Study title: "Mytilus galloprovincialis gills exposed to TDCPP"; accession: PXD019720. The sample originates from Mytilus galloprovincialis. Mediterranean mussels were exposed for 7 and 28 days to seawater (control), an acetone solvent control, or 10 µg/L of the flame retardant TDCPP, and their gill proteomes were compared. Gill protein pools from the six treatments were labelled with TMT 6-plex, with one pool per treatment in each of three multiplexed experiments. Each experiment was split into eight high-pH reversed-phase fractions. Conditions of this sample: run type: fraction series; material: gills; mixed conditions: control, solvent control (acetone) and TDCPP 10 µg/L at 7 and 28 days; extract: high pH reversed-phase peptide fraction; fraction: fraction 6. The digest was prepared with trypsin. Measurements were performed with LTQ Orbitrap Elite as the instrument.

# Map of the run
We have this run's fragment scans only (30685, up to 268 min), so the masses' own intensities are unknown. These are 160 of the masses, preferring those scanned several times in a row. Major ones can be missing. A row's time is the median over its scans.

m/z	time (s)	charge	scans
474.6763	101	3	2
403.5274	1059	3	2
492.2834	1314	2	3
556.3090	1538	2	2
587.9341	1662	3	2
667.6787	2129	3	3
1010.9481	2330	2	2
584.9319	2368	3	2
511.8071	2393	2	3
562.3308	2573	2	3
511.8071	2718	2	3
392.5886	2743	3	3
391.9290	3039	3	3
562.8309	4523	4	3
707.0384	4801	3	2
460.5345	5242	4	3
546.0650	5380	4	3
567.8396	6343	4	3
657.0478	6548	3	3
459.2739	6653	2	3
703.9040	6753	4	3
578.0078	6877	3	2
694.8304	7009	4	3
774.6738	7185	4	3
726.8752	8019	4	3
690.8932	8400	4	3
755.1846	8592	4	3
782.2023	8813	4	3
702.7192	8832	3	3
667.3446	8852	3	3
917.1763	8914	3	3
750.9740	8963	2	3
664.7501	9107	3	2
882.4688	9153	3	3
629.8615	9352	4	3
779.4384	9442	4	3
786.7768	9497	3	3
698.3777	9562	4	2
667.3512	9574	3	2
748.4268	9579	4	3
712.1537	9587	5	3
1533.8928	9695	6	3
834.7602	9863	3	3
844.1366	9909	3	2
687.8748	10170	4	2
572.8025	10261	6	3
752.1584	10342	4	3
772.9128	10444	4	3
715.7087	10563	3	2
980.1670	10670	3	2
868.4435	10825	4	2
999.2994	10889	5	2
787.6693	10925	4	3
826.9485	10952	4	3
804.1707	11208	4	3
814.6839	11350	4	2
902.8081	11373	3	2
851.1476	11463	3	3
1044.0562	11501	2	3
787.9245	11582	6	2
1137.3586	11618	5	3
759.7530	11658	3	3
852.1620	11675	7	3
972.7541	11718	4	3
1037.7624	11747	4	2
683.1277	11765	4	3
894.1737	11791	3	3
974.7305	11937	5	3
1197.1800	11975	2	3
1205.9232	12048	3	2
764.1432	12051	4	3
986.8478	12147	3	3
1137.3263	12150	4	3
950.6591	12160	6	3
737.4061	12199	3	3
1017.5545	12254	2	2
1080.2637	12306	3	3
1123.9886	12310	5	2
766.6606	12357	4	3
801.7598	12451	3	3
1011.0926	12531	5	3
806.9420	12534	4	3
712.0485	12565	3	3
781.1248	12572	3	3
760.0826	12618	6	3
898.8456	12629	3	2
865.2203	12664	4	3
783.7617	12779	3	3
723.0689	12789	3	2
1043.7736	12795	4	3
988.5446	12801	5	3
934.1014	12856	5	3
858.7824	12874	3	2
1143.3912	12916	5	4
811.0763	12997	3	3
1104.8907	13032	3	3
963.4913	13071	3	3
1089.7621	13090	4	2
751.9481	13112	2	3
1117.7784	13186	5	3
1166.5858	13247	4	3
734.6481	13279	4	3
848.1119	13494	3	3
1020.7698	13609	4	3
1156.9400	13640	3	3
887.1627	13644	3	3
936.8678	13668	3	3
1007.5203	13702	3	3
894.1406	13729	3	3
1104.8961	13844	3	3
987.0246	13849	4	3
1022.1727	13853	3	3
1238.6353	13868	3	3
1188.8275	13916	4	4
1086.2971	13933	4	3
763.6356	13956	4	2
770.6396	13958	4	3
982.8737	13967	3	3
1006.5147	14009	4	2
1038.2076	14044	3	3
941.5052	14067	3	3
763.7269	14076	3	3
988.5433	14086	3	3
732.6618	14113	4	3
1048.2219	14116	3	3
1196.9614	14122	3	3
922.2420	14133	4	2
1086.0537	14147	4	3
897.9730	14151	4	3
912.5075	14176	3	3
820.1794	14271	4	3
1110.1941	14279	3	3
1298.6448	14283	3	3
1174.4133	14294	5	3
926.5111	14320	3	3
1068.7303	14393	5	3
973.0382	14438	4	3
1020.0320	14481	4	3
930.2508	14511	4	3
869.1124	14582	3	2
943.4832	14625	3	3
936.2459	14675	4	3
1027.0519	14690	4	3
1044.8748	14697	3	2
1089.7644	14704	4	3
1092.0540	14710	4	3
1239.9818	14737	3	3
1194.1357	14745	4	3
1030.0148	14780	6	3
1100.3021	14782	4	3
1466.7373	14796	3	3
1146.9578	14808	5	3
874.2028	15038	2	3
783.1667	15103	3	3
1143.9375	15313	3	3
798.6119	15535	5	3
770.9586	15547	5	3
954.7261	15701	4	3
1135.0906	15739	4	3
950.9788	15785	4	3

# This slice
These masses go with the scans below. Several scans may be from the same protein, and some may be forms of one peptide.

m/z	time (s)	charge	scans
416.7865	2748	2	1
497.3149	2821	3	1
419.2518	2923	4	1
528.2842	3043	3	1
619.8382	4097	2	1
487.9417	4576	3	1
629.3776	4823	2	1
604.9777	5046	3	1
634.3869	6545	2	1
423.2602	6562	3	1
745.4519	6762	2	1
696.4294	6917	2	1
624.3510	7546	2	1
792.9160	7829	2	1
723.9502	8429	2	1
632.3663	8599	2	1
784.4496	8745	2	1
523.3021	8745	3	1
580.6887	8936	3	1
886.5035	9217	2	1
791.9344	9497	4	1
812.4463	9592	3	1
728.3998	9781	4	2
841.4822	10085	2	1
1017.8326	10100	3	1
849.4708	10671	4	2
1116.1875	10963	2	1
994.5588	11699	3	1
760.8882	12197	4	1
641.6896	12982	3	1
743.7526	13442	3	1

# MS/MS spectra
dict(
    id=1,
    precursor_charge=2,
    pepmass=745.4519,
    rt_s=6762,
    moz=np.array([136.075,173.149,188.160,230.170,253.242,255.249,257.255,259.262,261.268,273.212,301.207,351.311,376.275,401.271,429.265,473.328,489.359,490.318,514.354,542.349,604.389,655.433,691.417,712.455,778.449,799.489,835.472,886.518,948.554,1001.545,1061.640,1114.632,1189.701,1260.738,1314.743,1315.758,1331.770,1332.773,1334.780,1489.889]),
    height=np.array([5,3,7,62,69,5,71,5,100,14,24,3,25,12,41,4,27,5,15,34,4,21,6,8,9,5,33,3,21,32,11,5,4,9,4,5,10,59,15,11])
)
Candidate: [TMT6plex]-AQLLGSSDIK[TMT6plex]
Probability correct: 99%
Ion assignments:
intact tag: 230.170
a(1): 273.212
b(1): 301.207
y(1): 376.275
a(2): 401.271
b(2): 429.265
y(2): 489.359
a(3): 514.354
b(3): 542.349
y(3): 604.389
b(4): 655.433
y(4): 691.417
b(5): 712.455
y(5): 778.449
b(6): 799.489
y(6): 835.472
b(7): 886.518
y(7): 948.554
b(8): 1001.545
y(8): 1061.640
b(9): 1114.632
y(9): 1189.701
p: 1489.889

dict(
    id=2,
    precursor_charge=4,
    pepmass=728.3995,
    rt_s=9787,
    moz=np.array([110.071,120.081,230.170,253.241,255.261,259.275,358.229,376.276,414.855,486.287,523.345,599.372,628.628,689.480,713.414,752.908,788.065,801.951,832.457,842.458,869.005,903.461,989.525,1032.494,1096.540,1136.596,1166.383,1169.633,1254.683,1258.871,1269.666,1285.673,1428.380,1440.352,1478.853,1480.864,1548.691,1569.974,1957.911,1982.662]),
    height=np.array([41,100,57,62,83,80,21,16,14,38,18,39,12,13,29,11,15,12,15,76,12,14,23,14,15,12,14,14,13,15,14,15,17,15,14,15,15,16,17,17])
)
Candidate: [TMT6plex]-QQINEFFLAHK[TMT6plex]EEEWFK[TMT6plex]
Probability correct: 99%
Ion assignments:
Imm-H: 110.071
Imm-F: 120.081
intact tag: 230.170
b(1): 358.229
y(1): 376.276
b(2): 486.287
y(2): 523.345
b(3): 599.372
b(4): 713.414
b(5): 842.458
b(6): 989.525
b(7): 1136.596

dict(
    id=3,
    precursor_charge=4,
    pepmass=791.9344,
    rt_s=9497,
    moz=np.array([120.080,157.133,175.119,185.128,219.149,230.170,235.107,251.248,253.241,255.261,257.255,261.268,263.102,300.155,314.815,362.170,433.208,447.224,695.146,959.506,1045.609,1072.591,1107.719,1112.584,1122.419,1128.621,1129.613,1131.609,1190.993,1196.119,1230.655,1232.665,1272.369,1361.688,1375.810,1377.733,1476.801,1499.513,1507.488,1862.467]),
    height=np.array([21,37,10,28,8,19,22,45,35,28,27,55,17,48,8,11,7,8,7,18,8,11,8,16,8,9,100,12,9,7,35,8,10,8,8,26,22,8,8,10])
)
Candidate: ALDFVAPGNGK[TMT6plex]FELVFTPEGGK[TMT6plex]EQR
Probability correct: 90%
Ion assignments:
Imm-F: 120.080
a(2): 157.133
y(1): 175.119
b(2): 185.128
intact tag: 230.170
DF-CO internal: 235.107
DF internal: 263.102
b(3): 300.155
DFV internal: 362.170
DFVA internal: 433.208
b(4): 447.224
y(8)-NH3: 1112.584
y(8): 1129.613
b(19)^2: 1131.609
y(9): 1230.655
y(10): 1377.733
y(11): 1476.801

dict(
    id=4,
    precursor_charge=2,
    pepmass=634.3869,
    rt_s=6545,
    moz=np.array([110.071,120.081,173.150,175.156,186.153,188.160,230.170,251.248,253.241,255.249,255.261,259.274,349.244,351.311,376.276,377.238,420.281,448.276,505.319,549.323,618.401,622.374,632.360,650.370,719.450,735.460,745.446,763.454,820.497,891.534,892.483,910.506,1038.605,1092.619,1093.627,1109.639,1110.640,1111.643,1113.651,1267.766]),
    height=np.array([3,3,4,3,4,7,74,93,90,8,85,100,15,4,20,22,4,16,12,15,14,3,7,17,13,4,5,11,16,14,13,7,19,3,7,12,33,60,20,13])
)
Candidate: [TMT6plex]-FATTLEK[TMT6plex]
Probability correct: 99%
Ion assignments:
Imm-F: 120.081
intact tag: 230.170
a(1): 349.244
y(1): 376.276
b(1): 377.238
a(2): 420.281
b(2): 448.276
y(2): 505.319
b(3): 549.323
y(3): 618.401
a(4): 622.374
b(4)-H2O: 632.360
b(4): 650.370
y(4): 719.450
a(5): 735.460
b(5)-H2O: 745.446
b(5): 763.454
y(5): 820.497
y(6): 891.534
p: 1267.766

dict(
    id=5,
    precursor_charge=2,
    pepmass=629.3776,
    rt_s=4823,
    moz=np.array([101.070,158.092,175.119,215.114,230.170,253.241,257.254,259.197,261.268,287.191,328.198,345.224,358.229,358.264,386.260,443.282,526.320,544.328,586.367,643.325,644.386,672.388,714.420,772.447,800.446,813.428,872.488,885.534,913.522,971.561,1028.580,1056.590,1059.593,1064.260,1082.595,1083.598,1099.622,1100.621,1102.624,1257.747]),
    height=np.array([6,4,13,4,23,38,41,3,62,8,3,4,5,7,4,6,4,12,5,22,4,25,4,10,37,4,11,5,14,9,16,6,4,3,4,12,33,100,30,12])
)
Candidate: [TMT6plex]-GVGTQQIIGR
Probability correct: 99%
Ion assignments:
Imm-Q: 101.070
y(1)-NH3: 158.092
y(1): 175.119
y(2)-NH3: 215.114
intact tag: 230.170
a(1): 259.197
b(1): 287.191
y(3)-NH3: 328.198
y(3): 345.224
a(2): 358.264
b(2): 386.260
b(3): 443.282
b(4)-H2O: 526.320
b(4): 544.328
y(5): 586.367
b(5): 672.388
y(6): 714.420
a(6): 772.447
b(6): 800.446
y(8): 872.488
a(7): 885.534
b(7): 913.522
y(9): 971.561
p: 1257.747

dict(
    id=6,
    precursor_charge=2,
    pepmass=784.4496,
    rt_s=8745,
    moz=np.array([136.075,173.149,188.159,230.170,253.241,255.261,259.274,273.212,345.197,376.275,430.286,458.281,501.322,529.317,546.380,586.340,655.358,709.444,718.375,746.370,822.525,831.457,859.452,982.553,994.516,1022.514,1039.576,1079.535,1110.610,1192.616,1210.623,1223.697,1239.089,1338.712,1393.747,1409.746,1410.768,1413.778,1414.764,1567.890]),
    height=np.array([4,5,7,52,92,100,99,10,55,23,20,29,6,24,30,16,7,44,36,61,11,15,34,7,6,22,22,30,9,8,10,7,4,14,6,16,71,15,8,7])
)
Candidate: [TMT6plex]-DLAGC[Carbamidomethyl]IYGLK[TMT6plex]
Probability correct: 99%
Ion assignments:
Imm-Y: 136.075
intact tag: 230.170
b(1): 345.197
y(1): 376.275
a(2): 430.286
b(2): 458.281
a(3): 501.322
b(3): 529.317
y(3): 546.380
b(4): 586.340
y(4): 709.444
a(5): 718.375
b(5): 746.370
y(5): 822.525
a(6): 831.457
b(6): 859.452
y(6): 982.553
a(7): 994.516
b(7): 1022.514
y(7): 1039.576
b(8): 1079.535
y(8): 1110.610
b(9): 1192.616
y(9): 1223.697
p: 1567.890

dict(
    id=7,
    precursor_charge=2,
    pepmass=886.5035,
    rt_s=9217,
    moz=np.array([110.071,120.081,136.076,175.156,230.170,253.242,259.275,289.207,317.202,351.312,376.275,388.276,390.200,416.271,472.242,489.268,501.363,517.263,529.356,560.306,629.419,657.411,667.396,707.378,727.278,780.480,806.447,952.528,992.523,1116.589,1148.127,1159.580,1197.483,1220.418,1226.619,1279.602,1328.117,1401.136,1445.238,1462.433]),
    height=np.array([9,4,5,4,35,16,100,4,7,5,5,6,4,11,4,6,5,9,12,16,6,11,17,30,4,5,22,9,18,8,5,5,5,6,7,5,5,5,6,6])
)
Candidate: [TMT6plex]-SVLQYGDIGFSK[TMT6plex]
Probability correct: 75%
Lower-ranked matches: none of these (25%)
Ion assignments:
Imm-F: 120.081
Imm-Y: 136.076
intact tag: 230.170
a(1): 289.207
b(1): 317.202
y(1): 376.275
a(2): 388.276
b(2): 416.271
a(3): 501.363
b(3): 529.356
a(4): 629.419
b(4): 657.411
y(4): 667.396
y(5): 780.480
y(7): 952.528
b(7): 992.523
y(9)-NH3: 1226.619

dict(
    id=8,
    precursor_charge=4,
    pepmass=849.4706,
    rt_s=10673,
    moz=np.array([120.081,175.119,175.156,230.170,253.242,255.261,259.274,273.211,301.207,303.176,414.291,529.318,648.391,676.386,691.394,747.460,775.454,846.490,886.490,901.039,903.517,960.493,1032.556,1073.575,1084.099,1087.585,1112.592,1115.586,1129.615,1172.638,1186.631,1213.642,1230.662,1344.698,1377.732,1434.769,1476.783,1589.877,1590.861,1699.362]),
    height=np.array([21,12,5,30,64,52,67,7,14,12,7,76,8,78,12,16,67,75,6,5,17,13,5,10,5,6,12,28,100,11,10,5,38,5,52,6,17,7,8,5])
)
Relative to scan 3, the neutral mass is about 230.14 Da heavier. Recurring here: that scan's y(1), y(8), y(9) and y(10).
Candidate: [TMT6plex]-ALDFVAPGN[Deamidated]GK[TMT6plex]FELVFTPEGGK[TMT6plex]EQR
Probability correct: 95%
Ion assignments:
Imm-F: 120.081
y(1): 175.119
intact tag: 230.170
a(1): 273.211
b(1): 301.207
y(2): 303.176
b(2): 414.291
b(3): 529.318
a(4): 648.391
b(4): 676.386
GK[TMT6plex]FE internal: 691.394
a(5): 747.460
b(5): 775.454
b(6): 846.490
y(6)-NH3: 886.490
y(6): 903.517
y(7): 1032.556
y(8)-NH3: 1112.592
b(9): 1115.586
y(8): 1129.615
y(9)-NH3: 1213.642
y(9): 1230.662
y(10): 1377.732
y(12): 1589.877

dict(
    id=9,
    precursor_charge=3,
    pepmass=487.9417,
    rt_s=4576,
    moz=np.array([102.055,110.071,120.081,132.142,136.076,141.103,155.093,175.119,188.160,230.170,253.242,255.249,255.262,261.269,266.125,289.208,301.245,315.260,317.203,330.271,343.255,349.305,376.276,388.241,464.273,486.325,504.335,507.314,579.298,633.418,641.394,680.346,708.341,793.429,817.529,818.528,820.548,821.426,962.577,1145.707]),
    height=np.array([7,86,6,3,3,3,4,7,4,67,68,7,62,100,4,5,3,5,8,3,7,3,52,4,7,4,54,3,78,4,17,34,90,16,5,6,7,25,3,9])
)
Candidate: [TMT6plex]-SFDELHQK[TMT6plex]
Probability correct: 99%
Ion assignments:
Imm-E: 102.055
Imm-H: 110.071
Imm-F: 120.081
intact tag: 230.170
HQ internal: 266.125
a(1): 289.208
b(1): 317.203
y(1): 376.276
b(2): 464.273
y(2)-H2O: 486.325
y(2): 504.335
b(3): 579.298
y(3): 641.394
a(4): 680.346
b(4): 708.341
a(5): 793.429
b(5): 821.426

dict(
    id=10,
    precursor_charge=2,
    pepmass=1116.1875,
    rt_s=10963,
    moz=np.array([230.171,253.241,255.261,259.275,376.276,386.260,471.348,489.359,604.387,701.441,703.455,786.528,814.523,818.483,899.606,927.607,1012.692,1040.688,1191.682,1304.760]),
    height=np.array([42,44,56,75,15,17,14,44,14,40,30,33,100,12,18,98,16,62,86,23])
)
Candidate: IK[TMT6plex]ETLILPYLDVDLK[TMT6plex]
Probability correct: 99%
Ion assignments:
intact tag: 230.171
y(1): 376.276
b(2): 471.348
y(2): 489.359
y(3): 604.387
b(4): 701.441
y(4): 703.455
a(5): 786.528
b(5): 814.523
y(5): 818.483
a(6): 899.606
b(6): 927.607
a(7): 1012.692
b(7): 1040.688
y(8): 1191.682
y(9): 1304.760

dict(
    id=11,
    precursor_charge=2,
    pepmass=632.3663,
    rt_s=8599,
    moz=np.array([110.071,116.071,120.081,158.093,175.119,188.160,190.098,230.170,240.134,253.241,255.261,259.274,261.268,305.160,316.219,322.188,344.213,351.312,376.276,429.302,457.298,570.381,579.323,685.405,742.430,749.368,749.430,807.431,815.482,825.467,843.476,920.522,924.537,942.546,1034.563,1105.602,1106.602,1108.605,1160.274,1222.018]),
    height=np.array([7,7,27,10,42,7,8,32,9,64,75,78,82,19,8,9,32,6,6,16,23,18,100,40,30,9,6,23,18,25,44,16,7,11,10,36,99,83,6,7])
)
Candidate: [TMT6plex]-NILN[Deamidated]GTVFR
Probability correct: 99%
Ion assignments:
Imm-F: 120.081
y(1)-NH3: 158.093
y(1): 175.119
intact tag: 230.170
y(2)-NH3: 305.160
a(1): 316.219
y(2): 322.188
b(1): 344.213
a(2): 429.302
b(2): 457.298
b(3): 570.381
y(5): 579.323
b(4): 685.405
b(5): 742.430
y(7): 807.431
a(6): 815.482
b(6)-H2O: 825.467
b(6): 843.476
y(8): 920.522
b(7)-H2O: 924.537
b(7): 942.546

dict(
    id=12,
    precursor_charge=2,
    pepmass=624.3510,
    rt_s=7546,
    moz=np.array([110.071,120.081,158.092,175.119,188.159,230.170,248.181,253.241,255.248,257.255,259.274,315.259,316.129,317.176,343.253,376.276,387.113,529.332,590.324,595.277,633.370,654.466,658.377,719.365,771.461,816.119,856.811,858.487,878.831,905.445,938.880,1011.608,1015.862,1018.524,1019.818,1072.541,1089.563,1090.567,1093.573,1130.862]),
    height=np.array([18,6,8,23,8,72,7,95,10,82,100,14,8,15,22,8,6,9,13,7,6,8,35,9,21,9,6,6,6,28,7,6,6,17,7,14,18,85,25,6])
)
Candidate: [TMT6plex]-LWELSTNR
Probability correct: 99%
Ion assignments:
y(1)-NH3: 158.092
y(1): 175.119
intact tag: 230.170
a(1): 315.259
b(1): 343.253
b(2): 529.332
y(5): 590.324
b(3): 658.377
y(6): 719.365
b(4): 771.461
b(5): 858.487
y(7): 905.445

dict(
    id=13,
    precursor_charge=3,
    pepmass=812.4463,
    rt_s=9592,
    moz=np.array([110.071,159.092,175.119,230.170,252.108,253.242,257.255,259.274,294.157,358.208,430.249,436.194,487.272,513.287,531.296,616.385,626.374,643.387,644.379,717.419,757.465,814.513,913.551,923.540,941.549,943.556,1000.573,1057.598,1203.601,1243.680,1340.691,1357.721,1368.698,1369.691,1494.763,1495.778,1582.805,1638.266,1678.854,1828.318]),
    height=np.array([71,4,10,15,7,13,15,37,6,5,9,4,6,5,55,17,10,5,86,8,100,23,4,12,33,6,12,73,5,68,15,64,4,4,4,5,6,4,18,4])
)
Candidate: [TMT6plex]-EATIIPSHNWGGEGLLGVSIR
Probability correct: 99%
Ion assignments:
Imm-H: 110.071
Imm-W: 159.092
y(1): 175.119
intact tag: 230.170
HN internal: 252.108
y(3)-NH3: 358.208
b(2): 430.249
PSHN internal: 436.194
b(3)-H2O: 513.287
b(3): 531.296
a(4): 616.385
b(4)-H2O: 626.374
b(4): 644.379
b(5): 757.465
y(8): 814.513
a(7): 913.551
b(7)-H2O: 923.540
b(7): 941.549
y(9): 943.556
y(10): 1000.573
y(11): 1057.598
y(12): 1243.680
y(13)-NH3: 1340.691
y(13): 1357.721

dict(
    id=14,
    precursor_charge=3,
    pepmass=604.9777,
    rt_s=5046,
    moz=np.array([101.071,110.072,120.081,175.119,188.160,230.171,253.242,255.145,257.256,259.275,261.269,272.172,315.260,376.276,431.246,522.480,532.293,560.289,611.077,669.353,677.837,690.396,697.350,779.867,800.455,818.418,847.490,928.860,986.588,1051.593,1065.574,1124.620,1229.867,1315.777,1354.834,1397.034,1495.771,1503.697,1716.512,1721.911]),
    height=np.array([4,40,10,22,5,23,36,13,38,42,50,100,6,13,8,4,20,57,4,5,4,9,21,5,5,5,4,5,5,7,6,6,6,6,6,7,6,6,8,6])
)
Candidate: [TMT6plex]-SNEHQGIGFLNDPR
Probability correct: 90%
Ion assignments:
Imm-Q: 101.071
Imm-H: 110.072
Imm-F: 120.081
y(1): 175.119
intact tag: 230.171
y(2)-NH3: 255.145
y(2): 272.172
b(2): 431.246
a(3): 532.293
b(3): 560.289
a(4): 669.353
b(4): 697.350
y(7): 818.418

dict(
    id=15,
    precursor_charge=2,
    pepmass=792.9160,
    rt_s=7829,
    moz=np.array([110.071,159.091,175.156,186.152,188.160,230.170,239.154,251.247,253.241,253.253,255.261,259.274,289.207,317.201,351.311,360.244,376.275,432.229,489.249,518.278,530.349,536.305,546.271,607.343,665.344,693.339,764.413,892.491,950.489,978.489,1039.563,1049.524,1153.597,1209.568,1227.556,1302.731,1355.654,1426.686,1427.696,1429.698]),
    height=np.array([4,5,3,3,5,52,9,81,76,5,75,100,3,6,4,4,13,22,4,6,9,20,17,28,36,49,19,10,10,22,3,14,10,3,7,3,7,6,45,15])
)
Candidate: [TMT6plex]-SDGGFVWAC[Carbamidomethyl]K[TMT6plex]
Probability correct: 99%
Ion assignments:
Imm-W: 159.091
intact tag: 230.170
a(1): 289.207
b(1): 317.201
y(1): 376.275
b(2): 432.229
b(3): 489.249
a(4): 518.278
y(2): 536.305
b(4): 546.271
y(3): 607.343
a(5): 665.344
b(5): 693.339
y(5): 892.491
a(7): 950.489
b(7): 978.489
y(6): 1039.563
b(8): 1049.524
y(8): 1153.597

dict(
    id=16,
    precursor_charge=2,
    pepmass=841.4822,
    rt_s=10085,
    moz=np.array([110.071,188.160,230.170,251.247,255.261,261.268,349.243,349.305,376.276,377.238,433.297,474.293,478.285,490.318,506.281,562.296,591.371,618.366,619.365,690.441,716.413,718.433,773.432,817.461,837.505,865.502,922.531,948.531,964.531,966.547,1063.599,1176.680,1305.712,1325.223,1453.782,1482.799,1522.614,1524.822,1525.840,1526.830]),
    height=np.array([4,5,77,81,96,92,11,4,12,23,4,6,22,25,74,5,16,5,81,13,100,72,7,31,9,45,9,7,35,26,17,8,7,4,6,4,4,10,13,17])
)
Candidate: [TMT6plex]-FELVFTPEGGK[TMT6plex]
Probability correct: 99%
Ion assignments:
intact tag: 230.170
a(1): 349.243
y(1): 376.276
b(1): 377.238
y(2): 433.297
a(2): 478.285
y(3): 490.318
b(2): 506.281
a(3): 591.371
b(3): 619.365
a(4): 690.441
y(5): 716.413
b(4): 718.433
y(6): 817.461
a(5): 837.505
b(5): 865.502
b(6)-H2O: 948.531
y(7): 964.531
b(6): 966.547
b(7): 1063.599
y(9): 1176.680
y(10): 1305.712

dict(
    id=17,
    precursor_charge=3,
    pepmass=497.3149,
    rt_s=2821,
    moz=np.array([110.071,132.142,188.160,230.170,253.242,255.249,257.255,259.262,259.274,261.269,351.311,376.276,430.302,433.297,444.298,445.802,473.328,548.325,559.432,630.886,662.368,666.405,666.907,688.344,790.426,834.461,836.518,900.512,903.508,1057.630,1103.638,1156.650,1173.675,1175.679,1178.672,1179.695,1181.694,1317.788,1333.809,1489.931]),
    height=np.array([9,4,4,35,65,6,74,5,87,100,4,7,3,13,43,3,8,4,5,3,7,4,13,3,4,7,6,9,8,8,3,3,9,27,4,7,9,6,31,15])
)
Candidate: [TMT6plex]-K[TMT6plex]LENNGK[TMT6plex]
Probability correct: 75%
Lower-ranked matches: none of these (25%)
Ion assignments:
intact tag: 230.170
y(1): 376.276
y(2): 433.297
a(1): 559.432
y(5): 790.426
y(6): 903.508
b(5): 1057.630
p: 1489.931

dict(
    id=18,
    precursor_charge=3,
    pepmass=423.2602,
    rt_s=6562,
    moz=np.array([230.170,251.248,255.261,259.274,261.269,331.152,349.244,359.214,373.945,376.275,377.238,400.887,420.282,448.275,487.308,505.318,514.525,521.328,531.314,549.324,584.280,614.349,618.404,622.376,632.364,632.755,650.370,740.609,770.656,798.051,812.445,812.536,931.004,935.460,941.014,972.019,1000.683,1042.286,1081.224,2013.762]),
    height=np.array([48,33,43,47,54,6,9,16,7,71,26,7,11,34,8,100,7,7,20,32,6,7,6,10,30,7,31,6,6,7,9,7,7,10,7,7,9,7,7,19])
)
Same neutral mass as scan 4, at another charge and at about the same time. The peaks in common include that scan's b(1), b(2), b(3), b(4), y(1), y(2) and y(3).
Candidate: [TMT6plex]-FATTLEK[TMT6plex]
Probability correct: 99%
Ion assignments:
intact tag: 230.170
a(1): 349.244
y(1): 376.275
b(1): 377.238
a(2): 420.282
b(2): 448.275
y(2)-H2O: 487.308
y(2): 505.318
a(3): 521.328
b(3)-H2O: 531.314
b(3): 549.324
y(3): 618.404
a(4): 622.376
b(4)-H2O: 632.364
b(4): 650.370

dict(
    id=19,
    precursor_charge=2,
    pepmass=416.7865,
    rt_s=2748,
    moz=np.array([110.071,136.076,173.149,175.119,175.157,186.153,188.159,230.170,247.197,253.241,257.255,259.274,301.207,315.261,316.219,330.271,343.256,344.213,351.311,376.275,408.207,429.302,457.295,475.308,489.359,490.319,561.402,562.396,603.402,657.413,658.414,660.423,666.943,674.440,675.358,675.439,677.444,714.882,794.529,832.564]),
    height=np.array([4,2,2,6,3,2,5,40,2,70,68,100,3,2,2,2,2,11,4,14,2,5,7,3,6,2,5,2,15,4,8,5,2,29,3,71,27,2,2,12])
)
Candidate: none found

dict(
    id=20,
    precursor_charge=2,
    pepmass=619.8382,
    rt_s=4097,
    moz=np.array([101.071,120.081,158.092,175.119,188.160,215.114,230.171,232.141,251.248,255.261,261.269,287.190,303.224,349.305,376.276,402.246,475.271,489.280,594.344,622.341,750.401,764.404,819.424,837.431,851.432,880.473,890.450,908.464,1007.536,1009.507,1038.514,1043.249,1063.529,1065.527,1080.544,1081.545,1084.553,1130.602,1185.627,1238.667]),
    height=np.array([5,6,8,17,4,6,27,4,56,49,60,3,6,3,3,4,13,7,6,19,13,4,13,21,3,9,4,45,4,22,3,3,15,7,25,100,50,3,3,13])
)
Candidate: [TMT6plex]-TGSFQSAVGR
Probability correct: 99%
Ion assignments:
Imm-Q: 101.071
Imm-F: 120.081
y(1)-NH3: 158.092
y(1): 175.119
y(2)-NH3: 215.114
intact tag: 230.171
y(2): 232.141
a(1): 303.224
y(4): 402.246
b(3): 475.271
y(5): 489.280
a(4): 594.344
b(4): 622.341
b(5): 750.401
y(7): 764.404
b(6)-H2O: 819.424
b(6): 837.431
y(8): 851.432
a(7): 880.473
b(7)-H2O: 890.450
b(7): 908.464
b(8): 1007.536
p: 1238.667

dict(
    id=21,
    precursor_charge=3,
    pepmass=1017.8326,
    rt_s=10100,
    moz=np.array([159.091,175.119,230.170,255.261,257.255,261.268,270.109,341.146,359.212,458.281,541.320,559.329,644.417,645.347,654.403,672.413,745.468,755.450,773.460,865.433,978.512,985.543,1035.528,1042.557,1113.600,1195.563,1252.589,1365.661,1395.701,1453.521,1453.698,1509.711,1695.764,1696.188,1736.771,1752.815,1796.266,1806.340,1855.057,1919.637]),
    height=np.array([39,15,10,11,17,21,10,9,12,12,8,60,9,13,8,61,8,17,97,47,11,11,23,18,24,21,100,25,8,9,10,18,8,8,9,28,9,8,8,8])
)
Candidate: [TMT6plex]-EVTITPN[Deamidated]GAWGGEGSLGC[Carbamidomethyl]GIGYGYLHR
Probability correct: 95%
Ion assignments:
Imm-W: 159.091
y(1): 175.119
intact tag: 230.170
PN[Deamidated]G internal: 270.109
PN[Deamidated]GA internal: 341.146
b(1): 359.212
b(2): 458.281
b(3)-H2O: 541.320
b(3): 559.329
a(4): 644.417
y(5): 645.347
b(4)-H2O: 654.403
b(4): 672.413
a(5): 745.468
b(5)-H2O: 755.450
b(5): 773.460
y(7): 865.433
y(8): 978.512
b(7): 985.543
y(9): 1035.528
b(8): 1042.557
b(9): 1113.600
y(10): 1195.563
y(11): 1252.589
y(12): 1365.661
b(12)-H2O: 1395.701
y(14): 1509.711
y(17): 1752.815

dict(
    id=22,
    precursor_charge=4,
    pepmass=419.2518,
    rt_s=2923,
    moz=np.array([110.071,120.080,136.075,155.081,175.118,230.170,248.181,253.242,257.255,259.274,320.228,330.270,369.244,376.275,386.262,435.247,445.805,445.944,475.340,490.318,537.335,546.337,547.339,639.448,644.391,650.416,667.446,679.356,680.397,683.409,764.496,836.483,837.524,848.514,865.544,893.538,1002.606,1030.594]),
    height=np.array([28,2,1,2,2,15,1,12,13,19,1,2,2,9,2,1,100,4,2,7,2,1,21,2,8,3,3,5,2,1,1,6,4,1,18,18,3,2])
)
Candidate: [TMT6plex]-RPALPEHPGNK[TMT6plex]
Probability correct: 99%
Ion assignments:
Imm-H: 110.071
intact tag: 230.170
y(1): 376.275
y(2): 490.318
b(3)-NH3: 537.335
y(3): 547.339
a(4): 639.448
y(4): 644.391
b(4)-NH3: 650.416
b(4): 667.446
b(5): 764.496
a(6): 865.544
b(6): 893.538
a(7): 1002.606
b(7): 1030.594

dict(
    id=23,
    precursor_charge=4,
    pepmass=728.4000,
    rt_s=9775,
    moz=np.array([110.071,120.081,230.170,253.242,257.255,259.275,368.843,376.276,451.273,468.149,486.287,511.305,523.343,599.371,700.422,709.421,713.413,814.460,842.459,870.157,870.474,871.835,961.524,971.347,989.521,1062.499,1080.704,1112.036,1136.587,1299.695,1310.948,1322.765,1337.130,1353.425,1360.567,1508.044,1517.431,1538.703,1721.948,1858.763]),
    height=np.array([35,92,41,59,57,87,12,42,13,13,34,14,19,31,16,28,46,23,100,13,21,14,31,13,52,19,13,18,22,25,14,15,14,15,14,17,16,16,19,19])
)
Same precursor as scan 2 and at about the same time. Recurring here: scan 2's b(2), b(3), b(4), b(5), b(6), b(7), y(1) and y(2).
Candidate: [TMT6plex]-QQINEFFLAHK[TMT6plex]EEEWFK[TMT6plex]
Probability correct: 99%
Ion assignments:
Imm-H: 110.071
Imm-F: 120.081
intact tag: 230.170
y(1): 376.276
b(2): 486.287
y(2): 523.343
b(3): 599.371
y(3): 709.421
b(4): 713.413
a(5): 814.460
b(5): 842.459
y(11)^2: 961.524
b(6): 989.521
b(7): 1136.587

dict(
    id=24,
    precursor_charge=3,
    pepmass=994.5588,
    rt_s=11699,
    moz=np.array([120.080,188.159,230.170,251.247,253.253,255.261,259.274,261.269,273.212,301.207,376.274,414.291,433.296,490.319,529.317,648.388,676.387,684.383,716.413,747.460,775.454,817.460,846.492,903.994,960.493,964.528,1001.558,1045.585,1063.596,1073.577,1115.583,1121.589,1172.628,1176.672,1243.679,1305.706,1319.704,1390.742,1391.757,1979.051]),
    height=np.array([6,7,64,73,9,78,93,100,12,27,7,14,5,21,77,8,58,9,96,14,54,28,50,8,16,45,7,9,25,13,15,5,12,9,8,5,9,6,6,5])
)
Relative to scan 8, the neutral mass is about 413.20 Da lighter. Shared peaks include scan 8's b(1), b(2), b(3), b(4), b(5), b(6) and b(9). Moved by the same mass: that scan's y(6) to 490.319 (y(3) here), y(8) to 716.413 (y(5) here), y(9) to 817.460 (y(6) here), y(10) to 964.528 (y(7) here), y(12) to 1176.672 (y(9) here).
Candidate: [TMT6plex]-ALDFVAPGN[Deamidated]GK[TMT6plex]FELVFTPEGGK[TMT6plex]
Probability correct: 90%
Ion assignments:
Imm-F: 120.080
intact tag: 230.170
a(1): 273.212
b(1): 301.207
y(1): 376.274
b(2): 414.291
y(2): 433.296
y(3): 490.319
b(3): 529.317
a(4): 648.388
b(4): 676.387
PGN[Deamidated]GK[TMT6plex] internal: 684.383
y(5): 716.413
a(5): 747.460
b(5): 775.454
y(6): 817.460
b(6): 846.492
y(7): 964.528
y(8)-H2O: 1045.585
y(8): 1063.596
b(9): 1115.583
y(9): 1176.672

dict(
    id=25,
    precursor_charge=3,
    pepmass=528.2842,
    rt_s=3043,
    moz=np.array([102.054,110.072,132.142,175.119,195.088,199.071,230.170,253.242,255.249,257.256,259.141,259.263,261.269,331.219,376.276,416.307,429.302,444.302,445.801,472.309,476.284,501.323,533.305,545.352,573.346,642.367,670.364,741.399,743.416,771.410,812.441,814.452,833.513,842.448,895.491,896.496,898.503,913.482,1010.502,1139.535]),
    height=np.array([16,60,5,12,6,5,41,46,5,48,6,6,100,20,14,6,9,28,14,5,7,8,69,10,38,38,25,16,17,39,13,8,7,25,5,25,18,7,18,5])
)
Candidate: [TMT6plex]-TIES[Dehydrated]EAAHGTVTR
Probability correct: 85%
Lower-ranked matches: none of these (15%)
Ion assignments:
Imm-E: 102.054
Imm-H: 110.072
y(1): 175.119
HG internal: 195.088
ES[Dehydrated] internal: 199.071
intact tag: 230.170
y(2)-NH3: 259.141
b(1): 331.219
a(2): 416.307
b(2): 444.302
y(4): 476.284
y(5): 533.305
a(3): 545.352
b(3): 573.346
b(4): 642.367
y(6): 670.364
y(7): 741.399
a(5): 743.416
b(5): 771.410
y(8): 812.441
a(6): 814.452
b(6): 842.448
b(7): 913.482
y(10): 1010.502

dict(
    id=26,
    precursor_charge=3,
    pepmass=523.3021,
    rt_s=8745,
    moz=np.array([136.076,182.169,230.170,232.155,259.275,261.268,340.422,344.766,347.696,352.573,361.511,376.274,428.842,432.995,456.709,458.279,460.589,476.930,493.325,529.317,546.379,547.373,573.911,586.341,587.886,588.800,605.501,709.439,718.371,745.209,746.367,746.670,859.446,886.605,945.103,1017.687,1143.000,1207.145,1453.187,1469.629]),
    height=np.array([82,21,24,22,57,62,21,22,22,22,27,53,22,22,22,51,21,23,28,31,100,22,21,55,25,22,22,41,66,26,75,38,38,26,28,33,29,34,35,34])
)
Same neutral mass as scan 6, at another charge and at about the same time. The peaks in common include that scan's b(2), b(3), b(4), b(5), b(6), y(1), y(3) and y(4).
Candidate: [TMT6plex]-DLAGC[Carbamidomethyl]IYGLK[TMT6plex]
Probability correct: 99%
Ion assignments:
Imm-Y: 136.076
intact tag: 230.170
y(1): 376.274
b(2): 458.279
b(3): 529.317
y(3): 546.379
b(4): 586.341
y(4): 709.439
a(5): 718.371
b(5): 746.367
b(6): 859.446

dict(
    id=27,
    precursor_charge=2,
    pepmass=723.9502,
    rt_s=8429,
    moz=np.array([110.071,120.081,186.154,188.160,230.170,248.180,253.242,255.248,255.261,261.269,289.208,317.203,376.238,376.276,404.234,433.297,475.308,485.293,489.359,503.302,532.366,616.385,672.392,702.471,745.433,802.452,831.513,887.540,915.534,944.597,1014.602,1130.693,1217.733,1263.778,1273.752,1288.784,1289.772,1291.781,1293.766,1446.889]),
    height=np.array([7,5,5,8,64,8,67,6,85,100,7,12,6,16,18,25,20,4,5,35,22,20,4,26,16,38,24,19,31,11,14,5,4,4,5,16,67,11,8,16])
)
Candidate: [TMT6plex]-SSVIEGLVGK[TMT6plex]
Probability correct: 99%
Ion assignments:
intact tag: 230.170
a(1): 289.208
b(1): 317.203
a(2): 376.238
y(1): 376.276
b(2): 404.234
y(2): 433.297
a(3): 475.308
b(3)-H2O: 485.293
b(3): 503.302
y(3): 532.366
b(4): 616.385
y(5): 702.471
b(5): 745.433
b(6): 802.452
y(6): 831.513
a(7): 887.540
b(7): 915.534
y(7): 944.597
b(8): 1014.602
y(9): 1130.693
p: 1446.889

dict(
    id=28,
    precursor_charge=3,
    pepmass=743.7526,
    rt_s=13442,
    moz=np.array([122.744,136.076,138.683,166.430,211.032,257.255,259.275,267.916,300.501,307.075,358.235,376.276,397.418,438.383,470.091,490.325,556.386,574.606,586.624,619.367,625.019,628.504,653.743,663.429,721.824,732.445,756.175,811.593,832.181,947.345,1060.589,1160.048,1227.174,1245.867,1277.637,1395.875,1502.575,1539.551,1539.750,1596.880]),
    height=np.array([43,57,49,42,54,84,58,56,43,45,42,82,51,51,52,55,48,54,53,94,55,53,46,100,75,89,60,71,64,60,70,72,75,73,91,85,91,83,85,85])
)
Candidate: [TMT6plex]-FIEIQEAYETLSSIK[TMT6plex]
Probability correct: 75%
Lower-ranked matches: none of these (25%)
Ion assignments:
Imm-Y: 136.076
y(1): 376.276
b(2): 490.325
b(3): 619.367
y(4): 663.429
b(4): 732.445
b(7): 1060.589

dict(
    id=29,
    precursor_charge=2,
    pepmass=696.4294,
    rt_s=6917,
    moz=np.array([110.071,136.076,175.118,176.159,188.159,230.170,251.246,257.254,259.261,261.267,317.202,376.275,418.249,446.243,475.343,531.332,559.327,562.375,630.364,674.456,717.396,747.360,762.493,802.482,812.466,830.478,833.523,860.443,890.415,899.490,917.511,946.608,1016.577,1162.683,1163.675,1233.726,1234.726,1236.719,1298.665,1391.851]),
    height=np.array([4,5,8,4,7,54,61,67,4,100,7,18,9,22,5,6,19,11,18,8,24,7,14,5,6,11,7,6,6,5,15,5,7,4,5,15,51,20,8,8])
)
Candidate: [TMT6plex]-SELASLSVK[TMT6plex]
Probability correct: 99%
Ion assignments:
intact tag: 230.170
b(1): 317.202
y(1): 376.275
a(2): 418.249
b(2): 446.243
y(2): 475.343
a(3): 531.332
b(3): 559.327
y(3): 562.375
b(4): 630.364
b(5): 717.396
y(5): 762.493
a(6): 802.482
b(6)-H2O: 812.466
b(6): 830.478
y(6): 833.523
b(7): 917.511
y(7): 946.608
b(8): 1016.577
p: 1391.851

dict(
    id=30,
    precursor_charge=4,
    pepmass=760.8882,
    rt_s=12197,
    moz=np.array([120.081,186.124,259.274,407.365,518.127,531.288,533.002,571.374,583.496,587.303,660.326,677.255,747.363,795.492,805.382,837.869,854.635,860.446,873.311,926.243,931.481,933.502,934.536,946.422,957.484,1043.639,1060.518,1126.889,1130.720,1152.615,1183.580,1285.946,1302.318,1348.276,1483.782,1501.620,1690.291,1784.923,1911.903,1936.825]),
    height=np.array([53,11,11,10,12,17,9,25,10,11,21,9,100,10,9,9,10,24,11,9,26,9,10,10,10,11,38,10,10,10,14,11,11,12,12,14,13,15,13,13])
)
Candidate: NVK[TMT6plex]PEHYLYTMDFLEAISEELNR
Probability correct: 90%
Ion assignments:
Imm-F: 120.081
a(2): 186.124
y(4): 531.288
b(3): 571.374
y(10)^2: 587.303
y(5): 660.326
y(6): 747.363
y(7): 860.446
y(8): 931.481
b(6): 934.536
y(9): 1060.518

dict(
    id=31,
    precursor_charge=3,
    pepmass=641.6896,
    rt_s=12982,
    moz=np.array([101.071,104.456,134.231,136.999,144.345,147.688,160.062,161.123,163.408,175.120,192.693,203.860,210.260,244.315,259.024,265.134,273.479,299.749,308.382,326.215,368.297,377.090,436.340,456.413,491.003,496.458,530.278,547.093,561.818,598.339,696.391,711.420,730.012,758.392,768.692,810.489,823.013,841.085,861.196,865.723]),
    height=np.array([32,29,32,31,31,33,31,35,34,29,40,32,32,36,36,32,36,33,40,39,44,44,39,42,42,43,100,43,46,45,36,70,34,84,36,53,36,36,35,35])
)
Candidate: [TMT6plex]-DANLDQLNVLYFLR
Probability correct: 90%
Ion assignments:
Imm-Q: 101.071
y(1): 175.120
b(3): 530.278
y(4): 598.339
y(5): 711.420
b(5): 758.392
y(6): 810.489

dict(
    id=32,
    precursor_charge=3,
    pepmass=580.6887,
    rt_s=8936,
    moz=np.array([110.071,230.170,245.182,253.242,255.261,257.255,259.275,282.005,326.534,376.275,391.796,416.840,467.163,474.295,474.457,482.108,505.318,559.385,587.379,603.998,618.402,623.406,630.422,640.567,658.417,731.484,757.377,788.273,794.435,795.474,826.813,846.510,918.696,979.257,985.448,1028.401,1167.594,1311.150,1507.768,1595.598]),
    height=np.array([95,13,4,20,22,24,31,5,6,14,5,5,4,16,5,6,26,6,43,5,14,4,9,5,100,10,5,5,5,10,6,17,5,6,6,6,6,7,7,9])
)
Candidate: [TMT6plex]-MLLAHVDLIEK[TMT6plex]
Probability correct: 99%
Ion assignments:
Imm-H: 110.071
intact tag: 230.170
y(1): 376.275
b(2): 474.295
y(2): 505.318
a(3): 559.385
b(3): 587.379
y(3): 618.402
a(4): 630.422
b(4): 658.417
y(4): 731.484
b(5): 795.474
y(5): 846.510

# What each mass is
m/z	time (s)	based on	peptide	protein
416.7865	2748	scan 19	unknown	-
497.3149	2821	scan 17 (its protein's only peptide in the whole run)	[TMT6plex]-K[TMT6plex]LENNGK[TMT6plex] (uncertain)	Uncharacterized protein (A0A8B6FFS0), if the peptide is right (rests on one peptide)
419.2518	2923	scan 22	[TMT6plex]-RPALPEHPGNK[TMT6plex]	Serrate RNA effector molecule homolog (A0A8B6DIC8)
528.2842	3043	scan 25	[TMT6plex]-TIES[Dehydrated]EAAHGTVTR	Isocitrate dehydrogenase [NADP] (I1VYX4)
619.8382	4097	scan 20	[TMT6plex]-TGSFQSAVGR	Coiled-coil domain-containing protein 170 (A0A8B6BSQ3)
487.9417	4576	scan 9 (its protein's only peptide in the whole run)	[TMT6plex]-SFDELHQK[TMT6plex]	Carboxypeptidase Q (A0A8B6G952) (rests on one peptide)
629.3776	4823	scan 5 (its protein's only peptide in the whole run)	[TMT6plex]-GVGTQQIIGR	DNA damage-inducible protein 1 (A0A8B6DRG1) (rests on one peptide)
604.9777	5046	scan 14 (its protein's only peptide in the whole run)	[TMT6plex]-SNEHQGIGFLNDPR	Regulator of nonsense transcripts 1 (A0A8B6E947) (rests on one peptide)
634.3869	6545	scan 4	[TMT6plex]-FATTLEK[TMT6plex]	Isocitrate dehydrogenase [NADP] (I1VYX4)
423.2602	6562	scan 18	[TMT6plex]-FATTLEK[TMT6plex]	Isocitrate dehydrogenase [NADP] (I1VYX4)
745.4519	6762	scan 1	[TMT6plex]-AQLLGSSDIK[TMT6plex]	Coiled-coil domain-containing protein 170 (A0A8B6BSQ3)
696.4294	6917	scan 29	[TMT6plex]-SELASLSVK[TMT6plex]	Coiled-coil domain-containing protein 170 (A0A8B6BSQ3)
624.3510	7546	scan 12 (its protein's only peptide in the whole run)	[TMT6plex]-LWELSTNR	Cleavage stimulation factor 50 kDa subunit (A0A8B6HE67) (rests on one peptide)
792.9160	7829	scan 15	[TMT6plex]-SDGGFVWAC[Carbamidomethyl]K[TMT6plex]	Isocitrate dehydrogenase [NADP] (I1VYX4)
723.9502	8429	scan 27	[TMT6plex]-SSVIEGLVGK[TMT6plex]	dynamin GTPase (A0A8B6E6Z9)
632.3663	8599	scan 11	[TMT6plex]-NILN[Deamidated]GTVFR	Isocitrate dehydrogenase [NADP] (I1VYX4)
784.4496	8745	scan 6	[TMT6plex]-DLAGC[Carbamidomethyl]IYGLK[TMT6plex]	Isocitrate dehydrogenase [NADP] (I1VYX4)
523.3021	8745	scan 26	[TMT6plex]-DLAGC[Carbamidomethyl]IYGLK[TMT6plex]	Isocitrate dehydrogenase [NADP] (I1VYX4)
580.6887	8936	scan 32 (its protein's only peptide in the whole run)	[TMT6plex]-MLLAHVDLIEK[TMT6plex]	DNA-directed RNA polymerases I, II, and III subunit RPABC5 (A0A8B6FAA9) (rests on one peptide)
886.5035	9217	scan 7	[TMT6plex]-SVLQYGDIGFSK[TMT6plex] (uncertain)	-
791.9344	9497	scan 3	ALDFVAPGNGK[TMT6plex]FELVFTPEGGK[TMT6plex]EQR	Isocitrate dehydrogenase [NADP] (I1VYX4)
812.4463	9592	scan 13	[TMT6plex]-EATIIPSHNWGGEGLLGVSIR	PDZ GRASP-type domain-containing protein (A0A8B6BRR1)
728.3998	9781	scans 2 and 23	[TMT6plex]-QQINEFFLAHK[TMT6plex]EEEWFK[TMT6plex]	Serrate RNA effector molecule homolog (A0A8B6DIC8)
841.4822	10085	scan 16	[TMT6plex]-FELVFTPEGGK[TMT6plex]	Isocitrate dehydrogenase [NADP] (I1VYX4)
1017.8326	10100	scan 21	[TMT6plex]-EVTITPN[Deamidated]GAWGGEGSLGC[Carbamidomethyl]GIGYGYLHR	PDZ GRASP-type domain-containing protein (A0A8B6BRR1)
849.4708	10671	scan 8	[TMT6plex]-ALDFVAPGN[Deamidated]GK[TMT6plex]FELVFTPEGGK[TMT6plex]EQR	Isocitrate dehydrogenase [NADP] (I1VYX4)
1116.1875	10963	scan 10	IK[TMT6plex]ETLILPYLDVDLK[TMT6plex]	Isocitrate dehydrogenase [NADP] (I1VYX4)
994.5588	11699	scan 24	[TMT6plex]-ALDFVAPGN[Deamidated]GK[TMT6plex]FELVFTPEGGK[TMT6plex]	Isocitrate dehydrogenase [NADP] (I1VYX4)
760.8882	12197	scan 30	NVK[TMT6plex]PEHYLYTMDFLEAISEELNR	Isocitrate dehydrogenase [NADP] (I1VYX4)
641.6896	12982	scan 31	[TMT6plex]-DANLDQLNVLYFLR	Dynein heavy chain, axonemal (A0A8B6F8K2)
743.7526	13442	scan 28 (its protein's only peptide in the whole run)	[TMT6plex]-FIEIQEAYETLSSIK[TMT6plex] (uncertain)	DnaJ homolog subfamily C member 22 (A0A8B6G3C4), if the peptide is right (rests on one peptide)

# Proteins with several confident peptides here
- Scans 1, 20 and 29: 3 peptides of Coiled-coil domain-containing protein 170 (MGAL_10B083858, A0A8B6BSQ3). These scans cover residues 150-158, 215-224 and 666-675 of its 861 residues.
- Scans 2, 22 and 23: 2 peptides of Serrate RNA effector molecule homolog (MGAL_10B021945, A0A8B6DIC8). These scans cover residues 168-184 and 771-781 of its 892 residues.
- Scans 3, 4, 6, 8, 10, 11, 15, 16, 18, 24, 25, 26 and 30: 10 peptides of Isocitrate dehydrogenase [NADP] (I1VYX4). These scans cover residues 64-78, 139-147, 179-203, 298-307, 339-351, 392-398 and 412-444 of its 448 residues.
- Scans 13 and 21: 2 peptides of PDZ GRASP-type domain-containing protein (MGAL_10B008365, A0A8B6BRR1). These scans cover residues 81-101 and 175-201 of its 418 residues.